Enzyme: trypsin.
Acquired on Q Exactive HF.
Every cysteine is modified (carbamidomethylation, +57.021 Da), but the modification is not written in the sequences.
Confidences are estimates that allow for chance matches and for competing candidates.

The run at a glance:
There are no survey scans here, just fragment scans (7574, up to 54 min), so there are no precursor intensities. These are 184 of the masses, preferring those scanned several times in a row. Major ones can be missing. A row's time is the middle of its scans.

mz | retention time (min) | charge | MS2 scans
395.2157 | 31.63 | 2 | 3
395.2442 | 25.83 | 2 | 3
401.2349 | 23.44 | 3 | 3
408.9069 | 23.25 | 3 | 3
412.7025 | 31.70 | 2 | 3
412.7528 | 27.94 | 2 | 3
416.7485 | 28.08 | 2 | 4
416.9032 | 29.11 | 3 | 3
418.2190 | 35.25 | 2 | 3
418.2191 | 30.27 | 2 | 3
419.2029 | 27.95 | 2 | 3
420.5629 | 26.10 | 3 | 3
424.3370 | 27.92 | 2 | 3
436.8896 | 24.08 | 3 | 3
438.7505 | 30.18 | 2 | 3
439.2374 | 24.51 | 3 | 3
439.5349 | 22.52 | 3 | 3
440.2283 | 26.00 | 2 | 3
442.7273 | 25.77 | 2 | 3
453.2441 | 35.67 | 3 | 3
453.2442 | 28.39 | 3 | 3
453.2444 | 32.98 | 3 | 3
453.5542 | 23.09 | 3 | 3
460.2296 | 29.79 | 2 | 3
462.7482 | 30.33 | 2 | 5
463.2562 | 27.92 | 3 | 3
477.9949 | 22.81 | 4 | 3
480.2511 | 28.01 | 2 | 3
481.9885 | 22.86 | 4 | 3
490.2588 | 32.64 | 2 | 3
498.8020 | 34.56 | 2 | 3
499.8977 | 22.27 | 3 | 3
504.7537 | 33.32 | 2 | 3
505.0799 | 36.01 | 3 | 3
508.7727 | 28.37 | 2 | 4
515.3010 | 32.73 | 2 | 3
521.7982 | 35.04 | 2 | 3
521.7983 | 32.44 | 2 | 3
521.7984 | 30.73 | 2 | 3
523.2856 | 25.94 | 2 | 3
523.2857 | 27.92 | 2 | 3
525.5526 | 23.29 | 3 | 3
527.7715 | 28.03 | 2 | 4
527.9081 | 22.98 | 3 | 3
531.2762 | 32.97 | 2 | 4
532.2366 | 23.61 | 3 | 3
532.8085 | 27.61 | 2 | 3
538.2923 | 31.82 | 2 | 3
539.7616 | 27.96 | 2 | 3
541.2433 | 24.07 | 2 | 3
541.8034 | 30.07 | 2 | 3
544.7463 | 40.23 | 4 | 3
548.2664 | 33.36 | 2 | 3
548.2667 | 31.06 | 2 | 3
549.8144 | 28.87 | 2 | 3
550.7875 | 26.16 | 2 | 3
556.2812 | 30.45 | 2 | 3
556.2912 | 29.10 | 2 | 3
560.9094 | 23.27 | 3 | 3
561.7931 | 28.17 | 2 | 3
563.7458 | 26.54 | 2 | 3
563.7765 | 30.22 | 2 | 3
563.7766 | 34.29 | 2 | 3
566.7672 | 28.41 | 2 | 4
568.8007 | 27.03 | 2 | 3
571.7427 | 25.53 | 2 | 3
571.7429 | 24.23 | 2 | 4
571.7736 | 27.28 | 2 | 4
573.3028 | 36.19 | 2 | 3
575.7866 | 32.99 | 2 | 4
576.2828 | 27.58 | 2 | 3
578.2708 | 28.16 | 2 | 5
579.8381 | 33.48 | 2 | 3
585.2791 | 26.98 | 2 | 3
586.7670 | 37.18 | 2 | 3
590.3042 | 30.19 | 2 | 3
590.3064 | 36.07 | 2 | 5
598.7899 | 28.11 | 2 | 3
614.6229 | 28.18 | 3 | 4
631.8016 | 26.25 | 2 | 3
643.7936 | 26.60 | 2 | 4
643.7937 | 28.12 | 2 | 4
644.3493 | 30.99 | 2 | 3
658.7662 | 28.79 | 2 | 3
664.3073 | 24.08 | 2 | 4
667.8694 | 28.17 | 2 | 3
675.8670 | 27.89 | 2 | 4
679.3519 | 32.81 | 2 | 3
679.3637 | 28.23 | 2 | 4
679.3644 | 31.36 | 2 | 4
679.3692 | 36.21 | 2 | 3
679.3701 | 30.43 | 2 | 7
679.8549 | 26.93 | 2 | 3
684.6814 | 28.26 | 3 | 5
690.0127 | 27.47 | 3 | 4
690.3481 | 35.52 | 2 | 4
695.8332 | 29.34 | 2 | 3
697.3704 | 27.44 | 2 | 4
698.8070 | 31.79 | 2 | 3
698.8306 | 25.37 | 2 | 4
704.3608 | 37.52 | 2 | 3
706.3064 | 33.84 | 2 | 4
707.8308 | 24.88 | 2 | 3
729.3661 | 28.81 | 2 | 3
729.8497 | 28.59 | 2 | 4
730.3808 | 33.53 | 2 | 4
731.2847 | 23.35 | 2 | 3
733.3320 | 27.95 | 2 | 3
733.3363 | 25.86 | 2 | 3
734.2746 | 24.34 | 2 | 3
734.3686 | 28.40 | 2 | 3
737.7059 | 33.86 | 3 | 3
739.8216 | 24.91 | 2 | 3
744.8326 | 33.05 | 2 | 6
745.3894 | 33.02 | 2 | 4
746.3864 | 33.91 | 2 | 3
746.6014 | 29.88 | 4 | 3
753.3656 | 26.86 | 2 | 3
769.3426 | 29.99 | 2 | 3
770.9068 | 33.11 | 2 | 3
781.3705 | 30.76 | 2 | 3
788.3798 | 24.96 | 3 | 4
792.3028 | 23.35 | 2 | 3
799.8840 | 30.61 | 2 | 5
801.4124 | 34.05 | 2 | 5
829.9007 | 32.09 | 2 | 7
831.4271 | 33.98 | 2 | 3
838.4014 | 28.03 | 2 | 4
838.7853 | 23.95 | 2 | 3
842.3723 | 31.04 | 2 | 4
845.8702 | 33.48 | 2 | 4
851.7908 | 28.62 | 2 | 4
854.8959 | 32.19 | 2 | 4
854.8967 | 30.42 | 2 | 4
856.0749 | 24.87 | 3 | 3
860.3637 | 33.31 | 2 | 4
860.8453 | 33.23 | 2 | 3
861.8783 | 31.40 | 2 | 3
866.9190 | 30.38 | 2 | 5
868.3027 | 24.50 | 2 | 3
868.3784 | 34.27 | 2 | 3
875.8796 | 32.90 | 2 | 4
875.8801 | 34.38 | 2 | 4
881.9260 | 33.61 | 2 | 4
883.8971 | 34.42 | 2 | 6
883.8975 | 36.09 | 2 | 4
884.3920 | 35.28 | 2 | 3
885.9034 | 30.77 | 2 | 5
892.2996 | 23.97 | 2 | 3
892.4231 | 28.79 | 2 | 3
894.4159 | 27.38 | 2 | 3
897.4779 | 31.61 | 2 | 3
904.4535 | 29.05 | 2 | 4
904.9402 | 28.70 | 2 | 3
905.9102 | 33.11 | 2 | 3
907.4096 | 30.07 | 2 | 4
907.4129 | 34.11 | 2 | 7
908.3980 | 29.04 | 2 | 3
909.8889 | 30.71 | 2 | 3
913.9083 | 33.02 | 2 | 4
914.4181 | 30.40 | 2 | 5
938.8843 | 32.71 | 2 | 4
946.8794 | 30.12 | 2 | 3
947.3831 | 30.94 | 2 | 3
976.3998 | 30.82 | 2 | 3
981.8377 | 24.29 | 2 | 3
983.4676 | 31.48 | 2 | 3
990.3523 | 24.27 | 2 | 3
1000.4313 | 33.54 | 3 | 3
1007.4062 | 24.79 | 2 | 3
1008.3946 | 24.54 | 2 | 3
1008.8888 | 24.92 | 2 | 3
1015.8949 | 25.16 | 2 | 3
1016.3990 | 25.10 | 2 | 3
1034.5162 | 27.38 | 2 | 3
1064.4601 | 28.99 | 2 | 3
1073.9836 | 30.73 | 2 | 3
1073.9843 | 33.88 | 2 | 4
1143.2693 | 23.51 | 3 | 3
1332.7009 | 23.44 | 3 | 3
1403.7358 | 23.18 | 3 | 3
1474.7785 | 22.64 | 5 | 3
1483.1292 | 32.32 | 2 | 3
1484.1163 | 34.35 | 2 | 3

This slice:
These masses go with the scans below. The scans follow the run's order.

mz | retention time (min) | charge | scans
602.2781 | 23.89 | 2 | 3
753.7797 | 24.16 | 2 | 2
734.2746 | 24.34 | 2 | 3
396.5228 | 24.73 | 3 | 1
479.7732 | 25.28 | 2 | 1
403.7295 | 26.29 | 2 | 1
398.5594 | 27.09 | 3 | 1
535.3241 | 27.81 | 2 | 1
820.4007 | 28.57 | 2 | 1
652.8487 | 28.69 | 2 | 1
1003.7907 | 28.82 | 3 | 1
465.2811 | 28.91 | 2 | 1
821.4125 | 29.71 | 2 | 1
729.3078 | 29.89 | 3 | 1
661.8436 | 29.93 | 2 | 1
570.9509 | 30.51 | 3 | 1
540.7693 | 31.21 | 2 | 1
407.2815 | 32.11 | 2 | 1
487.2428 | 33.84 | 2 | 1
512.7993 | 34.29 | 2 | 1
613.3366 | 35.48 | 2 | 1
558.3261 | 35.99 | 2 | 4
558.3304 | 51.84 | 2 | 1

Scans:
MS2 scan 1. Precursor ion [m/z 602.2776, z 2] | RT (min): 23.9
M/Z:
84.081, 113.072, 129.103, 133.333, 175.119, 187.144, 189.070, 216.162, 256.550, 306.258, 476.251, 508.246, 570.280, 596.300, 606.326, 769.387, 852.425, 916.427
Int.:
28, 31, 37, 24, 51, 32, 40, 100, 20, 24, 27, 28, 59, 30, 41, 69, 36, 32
Sequence: GMVM(+15.99)YTSKDR
P(correct): 0.99
Alternative assignments: none in contention
Identified fragments: [(175.119, "y1"), (606.326, "y5"), (769.387, "y6"), (916.427, "y7"), (508.246, "y8++"), (189.070, "b2"), (852.425, "y7-CH4SO"), (476.251, "y8-CH4SO++"), (570.280, "parent-CH4SO++"), (84.081, "imm. K-NH3")]

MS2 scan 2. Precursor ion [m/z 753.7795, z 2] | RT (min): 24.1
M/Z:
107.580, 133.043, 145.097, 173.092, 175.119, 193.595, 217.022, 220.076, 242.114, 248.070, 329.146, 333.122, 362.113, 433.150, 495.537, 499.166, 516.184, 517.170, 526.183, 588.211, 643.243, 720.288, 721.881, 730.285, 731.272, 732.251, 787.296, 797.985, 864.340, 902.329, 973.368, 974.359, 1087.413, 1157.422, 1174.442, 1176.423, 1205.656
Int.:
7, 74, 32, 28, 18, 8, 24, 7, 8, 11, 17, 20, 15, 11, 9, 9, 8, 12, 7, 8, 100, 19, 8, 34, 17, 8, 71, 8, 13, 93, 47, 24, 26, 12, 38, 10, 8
Sequence: unidentified

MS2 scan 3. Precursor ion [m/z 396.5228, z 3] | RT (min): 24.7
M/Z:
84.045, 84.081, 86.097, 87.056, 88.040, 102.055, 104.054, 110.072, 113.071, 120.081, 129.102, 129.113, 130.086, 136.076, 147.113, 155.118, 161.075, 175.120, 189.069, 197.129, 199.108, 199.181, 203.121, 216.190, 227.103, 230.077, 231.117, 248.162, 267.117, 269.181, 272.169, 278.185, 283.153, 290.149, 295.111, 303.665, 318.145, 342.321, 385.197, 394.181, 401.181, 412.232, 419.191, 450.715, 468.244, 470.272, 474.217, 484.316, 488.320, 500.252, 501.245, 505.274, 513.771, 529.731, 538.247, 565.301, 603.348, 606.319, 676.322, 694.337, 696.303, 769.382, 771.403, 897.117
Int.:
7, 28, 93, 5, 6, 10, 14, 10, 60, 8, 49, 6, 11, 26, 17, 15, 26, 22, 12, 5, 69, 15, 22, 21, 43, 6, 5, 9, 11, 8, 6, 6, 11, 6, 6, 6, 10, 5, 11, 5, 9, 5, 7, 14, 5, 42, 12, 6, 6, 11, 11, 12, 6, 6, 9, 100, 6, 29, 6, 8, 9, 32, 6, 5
Relative to scan 1, this peptide measures about 15.99 Da lighter. The peaks in common include that scan's b2, y1, y5 and y6. Shifted by that mass, divided by the ion's charge: scan 1's y8++ to 500.252.
Sequence: GMVMYTSKDR
P(correct): 0.99
Alternative assignments: none in contention
Identified fragments: [(175.120, "y1"), (290.149, "y2"), (505.274, "y4"), (606.319, "y5"), (303.665, "y5++"), (769.382, "y6"), (385.197, "y6++"), (450.715, "y7++"), (500.252, "y8++"), (189.069, "b2"), (161.075, "a2"), (394.181, "internal VMY"), (84.081, "imm. K-NH3"), (88.040, "imm. D"), (104.054, "imm. M"), (129.113, "imm. R"), (136.076, "imm. Y")]

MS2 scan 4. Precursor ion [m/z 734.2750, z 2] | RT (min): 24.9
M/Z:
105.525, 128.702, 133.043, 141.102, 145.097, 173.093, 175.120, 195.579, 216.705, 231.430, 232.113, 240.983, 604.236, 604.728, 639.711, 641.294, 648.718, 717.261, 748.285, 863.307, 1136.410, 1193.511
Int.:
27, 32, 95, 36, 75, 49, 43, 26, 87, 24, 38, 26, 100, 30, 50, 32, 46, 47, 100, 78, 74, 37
Sequence: unassigned

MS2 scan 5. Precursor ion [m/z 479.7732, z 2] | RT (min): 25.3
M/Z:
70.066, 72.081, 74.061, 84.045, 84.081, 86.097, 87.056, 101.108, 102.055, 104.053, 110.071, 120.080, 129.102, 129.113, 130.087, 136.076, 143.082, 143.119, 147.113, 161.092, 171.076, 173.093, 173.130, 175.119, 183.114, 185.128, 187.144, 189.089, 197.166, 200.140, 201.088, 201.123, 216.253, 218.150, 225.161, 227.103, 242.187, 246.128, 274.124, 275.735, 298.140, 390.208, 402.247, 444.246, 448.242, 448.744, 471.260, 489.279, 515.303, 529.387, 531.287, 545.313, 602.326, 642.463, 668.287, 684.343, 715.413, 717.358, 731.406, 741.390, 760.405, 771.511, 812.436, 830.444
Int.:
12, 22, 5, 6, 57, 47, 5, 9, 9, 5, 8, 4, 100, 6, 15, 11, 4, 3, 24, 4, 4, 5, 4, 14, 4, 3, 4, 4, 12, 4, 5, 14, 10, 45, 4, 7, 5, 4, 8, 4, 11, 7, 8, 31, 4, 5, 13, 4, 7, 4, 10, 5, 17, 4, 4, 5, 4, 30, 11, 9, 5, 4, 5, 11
Sequence: KICLPEAK
P(correct): 0.98
Alternative assignments: none in contention
Identified fragments: [(147.113, "y1"), (218.150, "y2"), (444.246, "y4"), (717.358, "y6"), (830.444, "y7"), (242.187, "b2"), (515.303, "b4"), (741.390, "b6"), (812.436, "b7"), (129.102, "y1-H2O"), (130.087, "y1-NH3"), (200.140, "y2-H2O"), (201.123, "y2-NH3"), (225.161, "b2-NH3"), (101.108, "a1"), (471.260, "parent-NH3++"), (298.140, "internal PEA"), (70.066, "imm. P"), (84.045, "imm. E-H2O"), (84.081, "imm. K-NH3"), (86.097, "imm. L/I"), (102.055, "imm. E")]

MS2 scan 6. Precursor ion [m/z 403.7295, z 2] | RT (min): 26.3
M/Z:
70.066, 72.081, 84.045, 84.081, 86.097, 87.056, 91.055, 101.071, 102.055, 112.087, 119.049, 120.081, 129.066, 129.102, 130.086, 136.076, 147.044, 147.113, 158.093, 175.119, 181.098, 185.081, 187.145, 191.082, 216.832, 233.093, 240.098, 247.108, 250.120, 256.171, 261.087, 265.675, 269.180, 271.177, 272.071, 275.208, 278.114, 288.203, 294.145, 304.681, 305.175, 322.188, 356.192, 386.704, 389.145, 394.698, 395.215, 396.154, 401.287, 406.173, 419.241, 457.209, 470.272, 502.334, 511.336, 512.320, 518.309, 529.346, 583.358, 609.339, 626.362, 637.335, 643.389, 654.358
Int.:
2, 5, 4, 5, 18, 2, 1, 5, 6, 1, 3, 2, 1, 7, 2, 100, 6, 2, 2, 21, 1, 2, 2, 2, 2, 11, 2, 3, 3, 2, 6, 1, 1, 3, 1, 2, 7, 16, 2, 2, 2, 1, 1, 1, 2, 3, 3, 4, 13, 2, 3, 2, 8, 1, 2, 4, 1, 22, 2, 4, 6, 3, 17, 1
Sequence: YGGGIALR
P(correct): 0.85
Alternative assignments: YGGGAILR 0.05
The peaks leave doubt about the order of one residue pair.
Identified fragments, taking the likeliest candidate: [(175.119, "y1"), (288.203, "y2"), (529.346, "y5"), (643.389, "y7"), (278.114, "b3"), (158.093, "y1-NH3"), (271.177, "y2-NH3"), (512.320, "y5-NH3"), (626.362, "y7-NH3"), (250.120, "a3"), (395.215, "parent-NH3++"), (86.097, "imm. L/I"), (112.087, "imm. R-NH3"), (136.076, "imm. Y")]

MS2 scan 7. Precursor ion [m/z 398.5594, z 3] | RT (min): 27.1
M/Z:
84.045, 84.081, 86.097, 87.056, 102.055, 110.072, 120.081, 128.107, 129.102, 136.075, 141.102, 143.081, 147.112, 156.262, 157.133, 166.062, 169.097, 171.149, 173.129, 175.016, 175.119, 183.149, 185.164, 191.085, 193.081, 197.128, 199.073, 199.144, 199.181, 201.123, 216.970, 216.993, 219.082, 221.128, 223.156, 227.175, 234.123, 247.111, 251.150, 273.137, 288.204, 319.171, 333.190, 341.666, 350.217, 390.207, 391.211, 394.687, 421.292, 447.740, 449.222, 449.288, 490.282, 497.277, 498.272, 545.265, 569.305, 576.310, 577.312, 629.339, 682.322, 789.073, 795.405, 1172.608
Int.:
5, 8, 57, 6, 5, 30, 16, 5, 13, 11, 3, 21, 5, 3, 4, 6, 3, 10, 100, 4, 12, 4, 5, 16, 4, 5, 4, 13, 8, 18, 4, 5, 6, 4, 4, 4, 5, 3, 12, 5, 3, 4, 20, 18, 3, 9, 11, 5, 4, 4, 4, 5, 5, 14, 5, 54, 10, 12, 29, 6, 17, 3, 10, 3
Sequence: SIVVIHPDTGR
P(correct): 0.99
Alternative assignments: none in contention
Identified fragments: [(175.119, "y1"), (333.190, "y3"), (545.265, "y5"), (273.137, "y5++"), (682.322, "y6"), (341.666, "y6++"), (795.405, "y7"), (447.740, "y8++"), (497.277, "y9++"), (201.123, "b2"), (173.129, "a2"), (171.149, "internal VV-CO"), (199.144, "internal VV"), (223.156, "internal IH-CO"), (251.150, "internal IH"), (350.217, "internal VIH"), (449.288, "internal VVIH"), (86.097, "imm. L/I"), (110.072, "imm. H")]

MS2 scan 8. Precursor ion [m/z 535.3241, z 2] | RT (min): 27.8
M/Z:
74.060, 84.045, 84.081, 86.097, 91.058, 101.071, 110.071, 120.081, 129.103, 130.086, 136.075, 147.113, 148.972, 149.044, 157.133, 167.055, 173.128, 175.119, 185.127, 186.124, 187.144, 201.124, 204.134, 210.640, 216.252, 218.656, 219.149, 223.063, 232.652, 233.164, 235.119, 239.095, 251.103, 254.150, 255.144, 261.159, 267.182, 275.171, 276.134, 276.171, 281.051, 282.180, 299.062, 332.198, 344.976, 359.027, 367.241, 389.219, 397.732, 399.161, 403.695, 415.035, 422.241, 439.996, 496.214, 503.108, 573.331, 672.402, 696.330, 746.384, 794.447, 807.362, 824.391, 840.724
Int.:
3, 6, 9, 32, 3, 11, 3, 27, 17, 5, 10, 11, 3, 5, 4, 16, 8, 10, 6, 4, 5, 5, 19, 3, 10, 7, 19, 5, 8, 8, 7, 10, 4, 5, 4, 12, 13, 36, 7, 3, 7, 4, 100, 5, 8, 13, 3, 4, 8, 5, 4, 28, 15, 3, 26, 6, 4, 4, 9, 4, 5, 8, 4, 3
Sequence: none found

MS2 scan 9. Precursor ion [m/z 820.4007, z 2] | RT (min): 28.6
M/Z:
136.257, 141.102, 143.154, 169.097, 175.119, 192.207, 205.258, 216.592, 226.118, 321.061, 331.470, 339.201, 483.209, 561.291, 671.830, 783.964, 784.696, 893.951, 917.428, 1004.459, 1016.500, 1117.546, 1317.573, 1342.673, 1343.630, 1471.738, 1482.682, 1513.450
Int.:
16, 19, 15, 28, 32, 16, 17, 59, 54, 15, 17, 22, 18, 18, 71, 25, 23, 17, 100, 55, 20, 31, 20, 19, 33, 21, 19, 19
Sequence: APEPQLSPGSDASEVR
P(correct): 0.90
Alternative assignments: none in contention
Identified fragments: [(175.119, "y1"), (561.291, "y5"), (917.428, "y9"), (1004.459, "y10"), (1117.546, "y11"), (1342.673, "y13"), (671.830, "y13++"), (169.097, "b2"), (141.102, "a2"), (226.118, "internal PQ"), (339.201, "internal PQL")]

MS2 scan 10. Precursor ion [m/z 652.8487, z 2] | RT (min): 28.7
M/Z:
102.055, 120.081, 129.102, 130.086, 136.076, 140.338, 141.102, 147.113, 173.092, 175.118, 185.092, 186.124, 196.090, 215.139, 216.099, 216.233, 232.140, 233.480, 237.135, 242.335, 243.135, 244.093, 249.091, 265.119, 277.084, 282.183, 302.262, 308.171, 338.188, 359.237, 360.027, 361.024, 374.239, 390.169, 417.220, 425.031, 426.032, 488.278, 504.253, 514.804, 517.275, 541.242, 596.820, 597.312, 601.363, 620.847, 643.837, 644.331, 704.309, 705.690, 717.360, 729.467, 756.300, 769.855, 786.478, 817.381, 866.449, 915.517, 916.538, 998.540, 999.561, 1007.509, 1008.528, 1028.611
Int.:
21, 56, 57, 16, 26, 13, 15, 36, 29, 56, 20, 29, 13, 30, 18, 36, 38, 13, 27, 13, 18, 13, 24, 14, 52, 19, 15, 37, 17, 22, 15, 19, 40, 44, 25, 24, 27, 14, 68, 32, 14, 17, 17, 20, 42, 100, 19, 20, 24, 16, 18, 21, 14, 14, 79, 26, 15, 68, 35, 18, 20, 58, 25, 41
Sequence: M(+15.99)ELEGKLEALR
P(correct): 0.99
Alternative assignments: none in contention
Identified fragments: [(175.118, "y1"), (359.237, "y3"), (488.278, "y4"), (601.363, "y5"), (729.467, "y6"), (786.478, "y7"), (915.517, "y8"), (1028.611, "y9"), (514.804, "y9++"), (277.084, "b2"), (390.169, "b3"), (249.091, "a2"), (620.847, "parent-CH4SO++"), (643.837, "parent-H2O++"), (644.331, "parent-NH3++"), (102.055, "imm. E")]

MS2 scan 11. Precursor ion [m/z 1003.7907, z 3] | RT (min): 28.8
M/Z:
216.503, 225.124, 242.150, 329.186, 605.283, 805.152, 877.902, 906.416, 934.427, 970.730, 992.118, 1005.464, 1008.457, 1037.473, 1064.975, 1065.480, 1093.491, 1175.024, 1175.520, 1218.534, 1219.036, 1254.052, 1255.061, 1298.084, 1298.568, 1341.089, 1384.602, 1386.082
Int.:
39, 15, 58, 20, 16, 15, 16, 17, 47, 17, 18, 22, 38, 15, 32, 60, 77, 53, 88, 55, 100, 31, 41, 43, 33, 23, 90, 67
Sequence: LQSSSASYGGGFGGGSCQLGGGR(+14.02)GVSTCSTR
P(correct): 0.35
Alternative assignments: none in contention
Identified fragments: [(934.427, "y19++"), (1064.975, "y22++"), (1093.491, "y23++"), (1175.024, "y24++"), (1218.534, "y25++"), (1254.052, "y26++"), (1341.089, "y28++"), (1384.602, "y29++"), (242.150, "b2"), (329.186, "b3"), (225.124, "b2-NH3"), (1065.480, "y22++ isotope"), (1175.520, "y24++ isotope"), (1219.036, "y25++ isotope")]

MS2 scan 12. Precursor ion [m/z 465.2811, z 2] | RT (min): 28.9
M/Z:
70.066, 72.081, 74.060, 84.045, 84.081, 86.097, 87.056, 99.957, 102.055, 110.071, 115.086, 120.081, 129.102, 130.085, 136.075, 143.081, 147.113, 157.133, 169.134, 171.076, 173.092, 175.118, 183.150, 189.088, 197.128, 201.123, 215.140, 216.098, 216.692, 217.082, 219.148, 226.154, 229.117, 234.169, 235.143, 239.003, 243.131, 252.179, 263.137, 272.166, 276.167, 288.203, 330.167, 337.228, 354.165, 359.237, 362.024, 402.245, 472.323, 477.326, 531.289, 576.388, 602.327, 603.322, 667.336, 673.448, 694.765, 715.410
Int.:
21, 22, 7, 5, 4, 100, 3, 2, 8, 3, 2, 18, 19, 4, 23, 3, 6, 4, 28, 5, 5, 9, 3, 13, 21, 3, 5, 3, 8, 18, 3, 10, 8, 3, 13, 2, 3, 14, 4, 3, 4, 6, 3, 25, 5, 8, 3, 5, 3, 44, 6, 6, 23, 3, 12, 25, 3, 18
Sequence: TLLAKNNR
P(correct): 0.95
Alternative assignments: none in contention
Identified fragments: [(175.118, "y1"), (531.289, "y4"), (602.327, "y5"), (715.410, "y6"), (215.140, "b2"), (197.128, "b2-H2O"), (74.060, "a1"), (86.097, "imm. L/I")]

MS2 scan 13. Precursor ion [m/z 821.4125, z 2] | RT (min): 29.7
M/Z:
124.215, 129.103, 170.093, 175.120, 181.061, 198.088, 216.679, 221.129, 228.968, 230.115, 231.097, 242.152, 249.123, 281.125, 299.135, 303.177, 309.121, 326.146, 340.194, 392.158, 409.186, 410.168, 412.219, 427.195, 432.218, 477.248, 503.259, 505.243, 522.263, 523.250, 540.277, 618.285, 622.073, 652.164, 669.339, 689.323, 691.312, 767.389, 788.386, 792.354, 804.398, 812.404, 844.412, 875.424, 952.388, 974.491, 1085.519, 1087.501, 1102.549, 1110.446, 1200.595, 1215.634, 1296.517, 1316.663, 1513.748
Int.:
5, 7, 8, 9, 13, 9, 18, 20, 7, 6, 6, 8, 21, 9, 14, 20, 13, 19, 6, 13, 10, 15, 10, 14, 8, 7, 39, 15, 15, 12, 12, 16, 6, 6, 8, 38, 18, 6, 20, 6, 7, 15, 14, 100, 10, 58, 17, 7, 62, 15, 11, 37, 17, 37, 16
Sequence: (-17.03)-QRASLETAIADAEQR
P(correct): 0.99
Alternative assignments: none in contention
Identified fragments: [(175.120, "y1"), (303.177, "y2"), (432.218, "y3"), (503.259, "y4"), (618.285, "y5"), (689.323, "y6"), (974.491, "y9"), (1085.519, "y10-H2O"), (1513.748, "y14-NH3"), (409.186, "b4-NH3"), (522.263, "b5-NH3"), (812.404, "parent-H2O++")]

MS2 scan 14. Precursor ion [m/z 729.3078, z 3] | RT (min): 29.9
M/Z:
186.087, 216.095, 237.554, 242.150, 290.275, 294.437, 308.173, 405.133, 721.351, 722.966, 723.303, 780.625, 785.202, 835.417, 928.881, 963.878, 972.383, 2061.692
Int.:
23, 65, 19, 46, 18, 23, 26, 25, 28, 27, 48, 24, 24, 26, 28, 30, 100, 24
Sequence: no peptide assigned

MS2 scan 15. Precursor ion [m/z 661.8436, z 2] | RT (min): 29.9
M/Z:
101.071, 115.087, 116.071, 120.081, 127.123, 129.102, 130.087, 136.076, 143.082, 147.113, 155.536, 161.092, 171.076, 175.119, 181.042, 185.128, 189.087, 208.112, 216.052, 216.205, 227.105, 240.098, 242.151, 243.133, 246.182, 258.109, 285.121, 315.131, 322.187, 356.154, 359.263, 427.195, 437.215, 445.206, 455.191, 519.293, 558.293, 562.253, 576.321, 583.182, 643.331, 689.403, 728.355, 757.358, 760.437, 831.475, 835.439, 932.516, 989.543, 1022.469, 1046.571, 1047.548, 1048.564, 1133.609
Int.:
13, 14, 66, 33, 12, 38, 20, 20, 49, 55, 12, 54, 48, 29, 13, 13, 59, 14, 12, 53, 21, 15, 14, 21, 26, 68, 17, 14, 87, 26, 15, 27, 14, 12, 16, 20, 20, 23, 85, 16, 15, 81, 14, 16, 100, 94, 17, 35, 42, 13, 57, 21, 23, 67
Sequence: no peptide assigned

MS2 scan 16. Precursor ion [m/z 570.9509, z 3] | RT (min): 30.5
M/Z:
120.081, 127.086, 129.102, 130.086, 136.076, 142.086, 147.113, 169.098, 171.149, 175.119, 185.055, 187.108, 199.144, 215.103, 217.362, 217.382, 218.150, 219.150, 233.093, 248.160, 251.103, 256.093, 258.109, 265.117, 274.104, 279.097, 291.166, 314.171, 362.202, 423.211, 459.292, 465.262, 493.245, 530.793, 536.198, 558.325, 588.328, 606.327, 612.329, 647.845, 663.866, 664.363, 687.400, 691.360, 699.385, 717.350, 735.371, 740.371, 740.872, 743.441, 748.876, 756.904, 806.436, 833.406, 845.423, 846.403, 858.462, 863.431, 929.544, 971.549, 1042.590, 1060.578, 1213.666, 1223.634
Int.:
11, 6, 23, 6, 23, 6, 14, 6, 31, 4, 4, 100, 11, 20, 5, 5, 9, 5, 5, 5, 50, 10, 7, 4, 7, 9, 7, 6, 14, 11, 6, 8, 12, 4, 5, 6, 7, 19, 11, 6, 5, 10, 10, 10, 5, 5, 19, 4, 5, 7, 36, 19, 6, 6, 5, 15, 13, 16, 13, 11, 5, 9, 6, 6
Sequence: DVDSAYMNKVELQAK
P(correct): 0.99
Alternative assignments: none in contention
Identified fragments: [(147.113, "y1"), (218.150, "y2"), (459.292, "y4"), (588.328, "y5"), (687.400, "y6"), (929.544, "y8"), (1060.578, "y9"), (530.793, "y9++"), (1223.634, "y10"), (612.329, "y10++"), (647.845, "y11++"), (691.360, "y12++"), (748.876, "y13++"), (215.103, "b2"), (129.102, "y1-H2O"), (130.086, "y1-NH3"), (740.371, "y13-NH3++"), (187.108, "a2"), (256.093, "internal DSA-H2O"), (274.104, "internal DSA"), (136.076, "imm. Y"), (740.872, "y13-NH3++ isotope")]
Likely interfering peptide: DYQELMNTK, 2+, precursor 571.26. Ions: y2 248.160, b2 279.097, y3 362.202, y4 493.245, b4 536.198, y5 606.327, y6 735.371, y7 863.431

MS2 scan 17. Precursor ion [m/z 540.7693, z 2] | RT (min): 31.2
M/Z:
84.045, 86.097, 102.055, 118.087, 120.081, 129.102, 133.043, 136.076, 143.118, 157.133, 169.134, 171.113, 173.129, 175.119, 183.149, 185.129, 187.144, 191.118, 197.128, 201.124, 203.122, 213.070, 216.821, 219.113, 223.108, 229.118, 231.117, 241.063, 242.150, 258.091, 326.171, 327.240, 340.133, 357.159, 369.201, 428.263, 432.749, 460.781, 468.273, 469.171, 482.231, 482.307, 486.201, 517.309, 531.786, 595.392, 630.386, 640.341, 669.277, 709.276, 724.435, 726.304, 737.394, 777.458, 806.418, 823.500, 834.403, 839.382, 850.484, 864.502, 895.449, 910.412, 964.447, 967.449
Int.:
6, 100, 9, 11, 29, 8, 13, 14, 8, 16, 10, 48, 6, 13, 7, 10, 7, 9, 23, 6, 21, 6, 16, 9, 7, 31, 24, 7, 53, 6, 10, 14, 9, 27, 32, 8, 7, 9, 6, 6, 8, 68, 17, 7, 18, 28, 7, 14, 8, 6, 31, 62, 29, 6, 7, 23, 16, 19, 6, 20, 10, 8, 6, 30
Sequence: IAGIDFDSSR
P(correct): 0.98
Alternative assignments: none in contention
Identified fragments: [(175.119, "y1"), (726.304, "y6"), (839.382, "y7"), (967.449, "y9"), (185.129, "b2"), (242.150, "b3"), (709.276, "y6-NH3"), (157.133, "a2"), (86.097, "imm. L/I"), (120.081, "imm. F")]
Likely interfering peptide: CPVEIPPIR, 2+, precursor 540.80. Ions: b2 258.091, b3 357.159, y4 482.307, b4 486.201, y5 595.392, y6 724.435, y7 823.500

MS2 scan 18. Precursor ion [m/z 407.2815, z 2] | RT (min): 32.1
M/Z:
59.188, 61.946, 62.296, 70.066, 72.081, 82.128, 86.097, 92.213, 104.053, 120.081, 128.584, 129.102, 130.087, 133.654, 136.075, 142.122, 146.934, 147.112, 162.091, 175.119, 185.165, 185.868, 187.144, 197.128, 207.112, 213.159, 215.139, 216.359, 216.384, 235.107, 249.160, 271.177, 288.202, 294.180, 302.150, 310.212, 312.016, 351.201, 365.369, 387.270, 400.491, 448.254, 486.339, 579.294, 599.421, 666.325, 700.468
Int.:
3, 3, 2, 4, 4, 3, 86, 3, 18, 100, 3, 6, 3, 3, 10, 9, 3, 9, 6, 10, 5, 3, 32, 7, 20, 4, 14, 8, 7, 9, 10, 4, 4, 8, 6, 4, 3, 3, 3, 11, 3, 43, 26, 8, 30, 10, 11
Sequence: ITIVVLR
P(correct): 0.99
Alternative assignments: none in contention
Identified fragments: [(175.119, "y1"), (288.202, "y2"), (387.270, "y3"), (486.339, "y4"), (599.421, "y5"), (700.468, "y6"), (215.139, "b2"), (271.177, "y2-NH3"), (197.128, "b2-H2O"), (310.212, "b3-H2O"), (187.144, "a2"), (185.165, "internal IV-CO"), (213.159, "internal IV"), (72.081, "imm. V"), (86.097, "imm. L/I")]
Likely interfering peptide: FSMPGFK, 2+, precursor 407.20. Ions: y1 147.112, b2 235.107, y2 294.180, y3 351.201, y4 448.254, y5 579.294, y6 666.325

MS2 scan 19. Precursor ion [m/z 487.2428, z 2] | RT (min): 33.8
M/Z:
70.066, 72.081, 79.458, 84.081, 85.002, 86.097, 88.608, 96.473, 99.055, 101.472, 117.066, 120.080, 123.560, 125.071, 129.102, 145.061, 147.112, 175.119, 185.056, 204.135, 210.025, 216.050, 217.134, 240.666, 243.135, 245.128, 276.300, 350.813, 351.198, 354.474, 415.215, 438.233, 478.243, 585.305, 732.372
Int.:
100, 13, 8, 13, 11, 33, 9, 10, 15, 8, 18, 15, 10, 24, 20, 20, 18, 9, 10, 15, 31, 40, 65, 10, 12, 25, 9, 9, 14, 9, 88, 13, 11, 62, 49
Sequence: GSPFFSFGK
P(correct): 0.99
Alternative assignments: none in contention
Identified fragments: [(147.112, "y1"), (204.135, "y2"), (351.198, "y3"), (438.233, "y4"), (585.305, "y5"), (732.372, "y6"), (415.215, "y7++"), (145.061, "b2"), (129.102, "y1-H2O"), (117.066, "a2"), (478.243, "parent-H2O++"), (217.134, "internal PF-CO"), (245.128, "internal PF"), (70.066, "imm. P"), (84.081, "imm. K-NH3"), (120.080, "imm. F")]

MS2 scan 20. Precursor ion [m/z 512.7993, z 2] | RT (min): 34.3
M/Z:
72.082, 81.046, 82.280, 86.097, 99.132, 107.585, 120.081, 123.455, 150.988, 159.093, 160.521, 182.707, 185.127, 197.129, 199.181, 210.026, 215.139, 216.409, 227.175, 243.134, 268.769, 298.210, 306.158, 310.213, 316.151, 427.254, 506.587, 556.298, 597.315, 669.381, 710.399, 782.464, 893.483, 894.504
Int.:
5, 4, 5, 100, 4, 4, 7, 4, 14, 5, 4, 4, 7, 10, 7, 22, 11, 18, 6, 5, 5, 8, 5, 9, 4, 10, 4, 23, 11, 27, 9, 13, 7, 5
Sequence: LELTQHKR
P(correct): 0.85
Alternative assignments: none in contention
Identified fragments: [(669.381, "y5"), (782.464, "y6"), (243.134, "b2"), (893.483, "y7-H2O"), (215.139, "a2"), (86.097, "imm. L/I")]

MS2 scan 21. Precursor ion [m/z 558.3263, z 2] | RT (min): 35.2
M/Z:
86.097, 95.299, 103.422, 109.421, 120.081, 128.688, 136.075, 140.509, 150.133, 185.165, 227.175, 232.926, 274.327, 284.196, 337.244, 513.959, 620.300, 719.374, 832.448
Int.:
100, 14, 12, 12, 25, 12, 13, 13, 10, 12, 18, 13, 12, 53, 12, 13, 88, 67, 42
Sequence: unassigned

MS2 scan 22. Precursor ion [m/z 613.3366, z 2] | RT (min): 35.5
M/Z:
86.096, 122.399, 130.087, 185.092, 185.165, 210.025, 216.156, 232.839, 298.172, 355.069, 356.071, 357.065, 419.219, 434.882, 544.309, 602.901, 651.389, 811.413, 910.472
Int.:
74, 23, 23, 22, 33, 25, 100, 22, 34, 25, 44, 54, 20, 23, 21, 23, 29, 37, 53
Sequence: TTIVCPFFIK
P(correct): 0.90
Alternative assignments: none in contention
Identified fragments: [(651.389, "y5"), (811.413, "y6"), (910.472, "y7"), (130.087, "y1-NH3"), (185.092, "b2-H2O"), (298.172, "b3-H2O"), (86.096, "imm. L/I")]

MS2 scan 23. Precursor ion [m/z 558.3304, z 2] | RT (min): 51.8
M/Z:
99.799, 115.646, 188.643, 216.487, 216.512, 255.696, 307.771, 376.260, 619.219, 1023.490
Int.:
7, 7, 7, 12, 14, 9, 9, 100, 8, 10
Sequence: AERAQALKTK
P(correct): 0.60
Alternative assignments: none in contention
Identified fragments: [(376.260, "y3")]

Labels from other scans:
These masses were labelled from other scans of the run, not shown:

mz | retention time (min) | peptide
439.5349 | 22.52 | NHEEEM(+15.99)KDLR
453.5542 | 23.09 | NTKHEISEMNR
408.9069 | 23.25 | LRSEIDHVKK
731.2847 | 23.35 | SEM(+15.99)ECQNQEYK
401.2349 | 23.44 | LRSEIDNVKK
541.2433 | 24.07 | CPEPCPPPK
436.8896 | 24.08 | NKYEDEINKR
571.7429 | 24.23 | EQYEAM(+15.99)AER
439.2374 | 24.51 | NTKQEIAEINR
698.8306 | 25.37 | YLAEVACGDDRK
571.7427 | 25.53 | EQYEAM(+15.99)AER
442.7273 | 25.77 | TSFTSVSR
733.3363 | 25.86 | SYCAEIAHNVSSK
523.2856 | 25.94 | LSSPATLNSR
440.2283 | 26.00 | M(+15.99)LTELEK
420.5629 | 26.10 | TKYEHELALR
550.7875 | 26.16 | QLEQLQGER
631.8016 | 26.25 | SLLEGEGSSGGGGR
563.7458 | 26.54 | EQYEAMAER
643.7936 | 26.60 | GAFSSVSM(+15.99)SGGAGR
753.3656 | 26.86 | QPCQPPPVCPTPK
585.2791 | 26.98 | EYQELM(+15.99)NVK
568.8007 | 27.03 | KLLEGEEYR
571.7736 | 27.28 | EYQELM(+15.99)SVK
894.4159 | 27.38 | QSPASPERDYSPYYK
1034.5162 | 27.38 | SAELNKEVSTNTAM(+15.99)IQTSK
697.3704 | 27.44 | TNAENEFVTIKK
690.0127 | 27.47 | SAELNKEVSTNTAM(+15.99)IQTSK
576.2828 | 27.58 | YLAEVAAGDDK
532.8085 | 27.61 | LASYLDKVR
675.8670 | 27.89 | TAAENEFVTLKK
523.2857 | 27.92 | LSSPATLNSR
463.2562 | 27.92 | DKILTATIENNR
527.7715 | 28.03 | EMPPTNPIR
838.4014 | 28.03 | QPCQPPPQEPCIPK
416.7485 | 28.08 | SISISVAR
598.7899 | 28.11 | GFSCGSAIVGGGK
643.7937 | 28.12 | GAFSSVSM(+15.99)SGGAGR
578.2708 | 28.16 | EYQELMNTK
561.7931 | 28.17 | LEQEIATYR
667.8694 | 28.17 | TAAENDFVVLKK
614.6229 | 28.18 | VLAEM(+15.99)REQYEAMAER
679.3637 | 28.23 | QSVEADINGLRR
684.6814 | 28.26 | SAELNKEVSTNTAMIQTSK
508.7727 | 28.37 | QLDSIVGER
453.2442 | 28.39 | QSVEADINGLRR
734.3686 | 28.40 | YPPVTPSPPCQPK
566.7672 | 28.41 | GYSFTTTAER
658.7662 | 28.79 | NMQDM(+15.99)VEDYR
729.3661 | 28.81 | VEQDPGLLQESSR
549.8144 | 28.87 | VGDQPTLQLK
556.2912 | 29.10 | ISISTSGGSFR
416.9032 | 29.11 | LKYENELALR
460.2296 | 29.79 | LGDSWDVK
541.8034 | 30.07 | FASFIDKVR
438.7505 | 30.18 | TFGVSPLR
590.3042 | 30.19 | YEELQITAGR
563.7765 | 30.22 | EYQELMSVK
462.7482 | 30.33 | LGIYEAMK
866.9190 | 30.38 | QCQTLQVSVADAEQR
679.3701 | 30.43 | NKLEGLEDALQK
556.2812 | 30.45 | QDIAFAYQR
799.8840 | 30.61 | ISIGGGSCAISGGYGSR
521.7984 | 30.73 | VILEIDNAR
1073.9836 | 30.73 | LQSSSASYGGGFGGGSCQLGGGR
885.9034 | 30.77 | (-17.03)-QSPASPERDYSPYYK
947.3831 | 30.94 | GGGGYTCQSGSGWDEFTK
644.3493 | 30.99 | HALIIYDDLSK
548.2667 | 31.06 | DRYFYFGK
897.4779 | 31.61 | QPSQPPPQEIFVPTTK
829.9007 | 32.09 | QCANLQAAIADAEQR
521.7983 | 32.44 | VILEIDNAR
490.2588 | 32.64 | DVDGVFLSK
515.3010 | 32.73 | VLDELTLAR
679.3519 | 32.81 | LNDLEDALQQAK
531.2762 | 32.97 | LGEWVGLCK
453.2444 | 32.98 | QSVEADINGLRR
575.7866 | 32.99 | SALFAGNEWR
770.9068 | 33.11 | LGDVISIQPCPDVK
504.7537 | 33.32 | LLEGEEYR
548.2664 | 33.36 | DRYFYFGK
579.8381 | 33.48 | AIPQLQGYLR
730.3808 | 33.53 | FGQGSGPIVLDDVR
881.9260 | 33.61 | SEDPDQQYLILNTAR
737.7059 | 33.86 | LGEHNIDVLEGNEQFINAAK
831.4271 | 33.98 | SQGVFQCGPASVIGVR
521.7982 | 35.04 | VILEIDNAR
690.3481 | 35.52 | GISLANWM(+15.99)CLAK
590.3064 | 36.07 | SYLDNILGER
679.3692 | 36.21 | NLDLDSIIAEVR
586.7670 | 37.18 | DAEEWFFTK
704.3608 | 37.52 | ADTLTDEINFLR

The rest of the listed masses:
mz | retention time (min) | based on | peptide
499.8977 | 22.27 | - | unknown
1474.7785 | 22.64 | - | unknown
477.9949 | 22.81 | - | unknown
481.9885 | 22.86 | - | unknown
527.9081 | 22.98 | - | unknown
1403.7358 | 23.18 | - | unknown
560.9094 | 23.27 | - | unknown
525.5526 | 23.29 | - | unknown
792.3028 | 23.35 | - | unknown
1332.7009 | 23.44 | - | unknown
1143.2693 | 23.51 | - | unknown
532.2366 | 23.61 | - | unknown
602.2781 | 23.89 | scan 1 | GMVM(+15.99)YTSKDR
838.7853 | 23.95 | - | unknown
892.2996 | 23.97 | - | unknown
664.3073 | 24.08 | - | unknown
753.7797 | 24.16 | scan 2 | unknown
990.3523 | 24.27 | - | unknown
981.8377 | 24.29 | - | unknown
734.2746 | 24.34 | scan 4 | unknown
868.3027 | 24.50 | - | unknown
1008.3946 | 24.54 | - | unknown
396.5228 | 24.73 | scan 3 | GMVMYTSKDR
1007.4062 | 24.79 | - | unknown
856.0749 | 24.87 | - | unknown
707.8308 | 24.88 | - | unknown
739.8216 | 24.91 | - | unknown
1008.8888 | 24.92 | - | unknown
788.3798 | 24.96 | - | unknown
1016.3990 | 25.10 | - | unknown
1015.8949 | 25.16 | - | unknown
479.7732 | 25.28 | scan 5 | KICLPEAK
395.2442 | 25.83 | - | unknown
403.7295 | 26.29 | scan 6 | YGGGIALR
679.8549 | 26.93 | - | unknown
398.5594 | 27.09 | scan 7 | SIVVIHPDTGR
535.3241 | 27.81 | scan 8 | unknown
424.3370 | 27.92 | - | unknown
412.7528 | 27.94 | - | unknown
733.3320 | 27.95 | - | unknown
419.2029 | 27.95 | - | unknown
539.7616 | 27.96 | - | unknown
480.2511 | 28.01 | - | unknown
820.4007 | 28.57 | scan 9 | APEPQLSPGSDASEVR
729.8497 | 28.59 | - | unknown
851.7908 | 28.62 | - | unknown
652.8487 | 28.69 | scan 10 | M(+15.99)ELEGKLEALR
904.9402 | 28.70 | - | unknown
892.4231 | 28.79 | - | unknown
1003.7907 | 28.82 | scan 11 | LQSSSASYGGGFGGGSCQLGGGR(+14.02)GVSTCSTR (only a guess)
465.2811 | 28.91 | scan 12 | TLLAKNNR
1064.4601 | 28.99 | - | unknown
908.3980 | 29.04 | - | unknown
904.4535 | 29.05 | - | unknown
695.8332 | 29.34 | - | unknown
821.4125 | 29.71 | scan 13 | (-17.03)-QRASLETAIADAEQR
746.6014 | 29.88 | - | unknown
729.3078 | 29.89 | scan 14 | unknown
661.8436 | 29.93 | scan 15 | unknown
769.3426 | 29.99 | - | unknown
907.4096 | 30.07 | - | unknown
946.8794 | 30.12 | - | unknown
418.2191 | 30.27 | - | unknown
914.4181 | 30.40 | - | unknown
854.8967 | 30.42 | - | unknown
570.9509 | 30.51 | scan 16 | DVDSAYMNKVELQAK
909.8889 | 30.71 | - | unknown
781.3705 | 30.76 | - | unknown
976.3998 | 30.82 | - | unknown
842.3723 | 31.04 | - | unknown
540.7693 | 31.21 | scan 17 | IAGIDFDSSR
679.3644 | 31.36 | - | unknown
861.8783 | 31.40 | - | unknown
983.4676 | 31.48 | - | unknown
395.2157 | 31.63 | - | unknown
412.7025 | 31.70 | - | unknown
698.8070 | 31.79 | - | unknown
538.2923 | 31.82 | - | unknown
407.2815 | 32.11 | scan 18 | ITIVVLR
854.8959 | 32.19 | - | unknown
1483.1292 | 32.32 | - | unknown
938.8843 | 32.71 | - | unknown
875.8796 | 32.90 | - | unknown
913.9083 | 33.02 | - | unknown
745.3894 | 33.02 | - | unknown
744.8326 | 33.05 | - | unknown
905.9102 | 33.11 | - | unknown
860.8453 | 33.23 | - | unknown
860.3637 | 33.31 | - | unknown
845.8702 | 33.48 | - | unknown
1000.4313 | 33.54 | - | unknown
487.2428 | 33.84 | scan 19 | GSPFFSFGK
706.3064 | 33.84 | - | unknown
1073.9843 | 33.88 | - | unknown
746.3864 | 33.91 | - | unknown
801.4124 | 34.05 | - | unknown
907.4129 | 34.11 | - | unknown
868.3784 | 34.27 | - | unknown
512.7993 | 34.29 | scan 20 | LELTQHKR
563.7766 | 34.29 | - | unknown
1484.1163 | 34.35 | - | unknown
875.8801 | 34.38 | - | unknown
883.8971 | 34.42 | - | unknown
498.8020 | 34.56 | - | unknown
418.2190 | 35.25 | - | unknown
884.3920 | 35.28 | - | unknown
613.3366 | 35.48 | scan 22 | TTIVCPFFIK
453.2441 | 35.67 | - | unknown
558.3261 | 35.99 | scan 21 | unknown
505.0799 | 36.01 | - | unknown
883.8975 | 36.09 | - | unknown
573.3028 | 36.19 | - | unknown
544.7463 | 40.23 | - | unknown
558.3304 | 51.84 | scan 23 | AERAQALKTK (uncertain)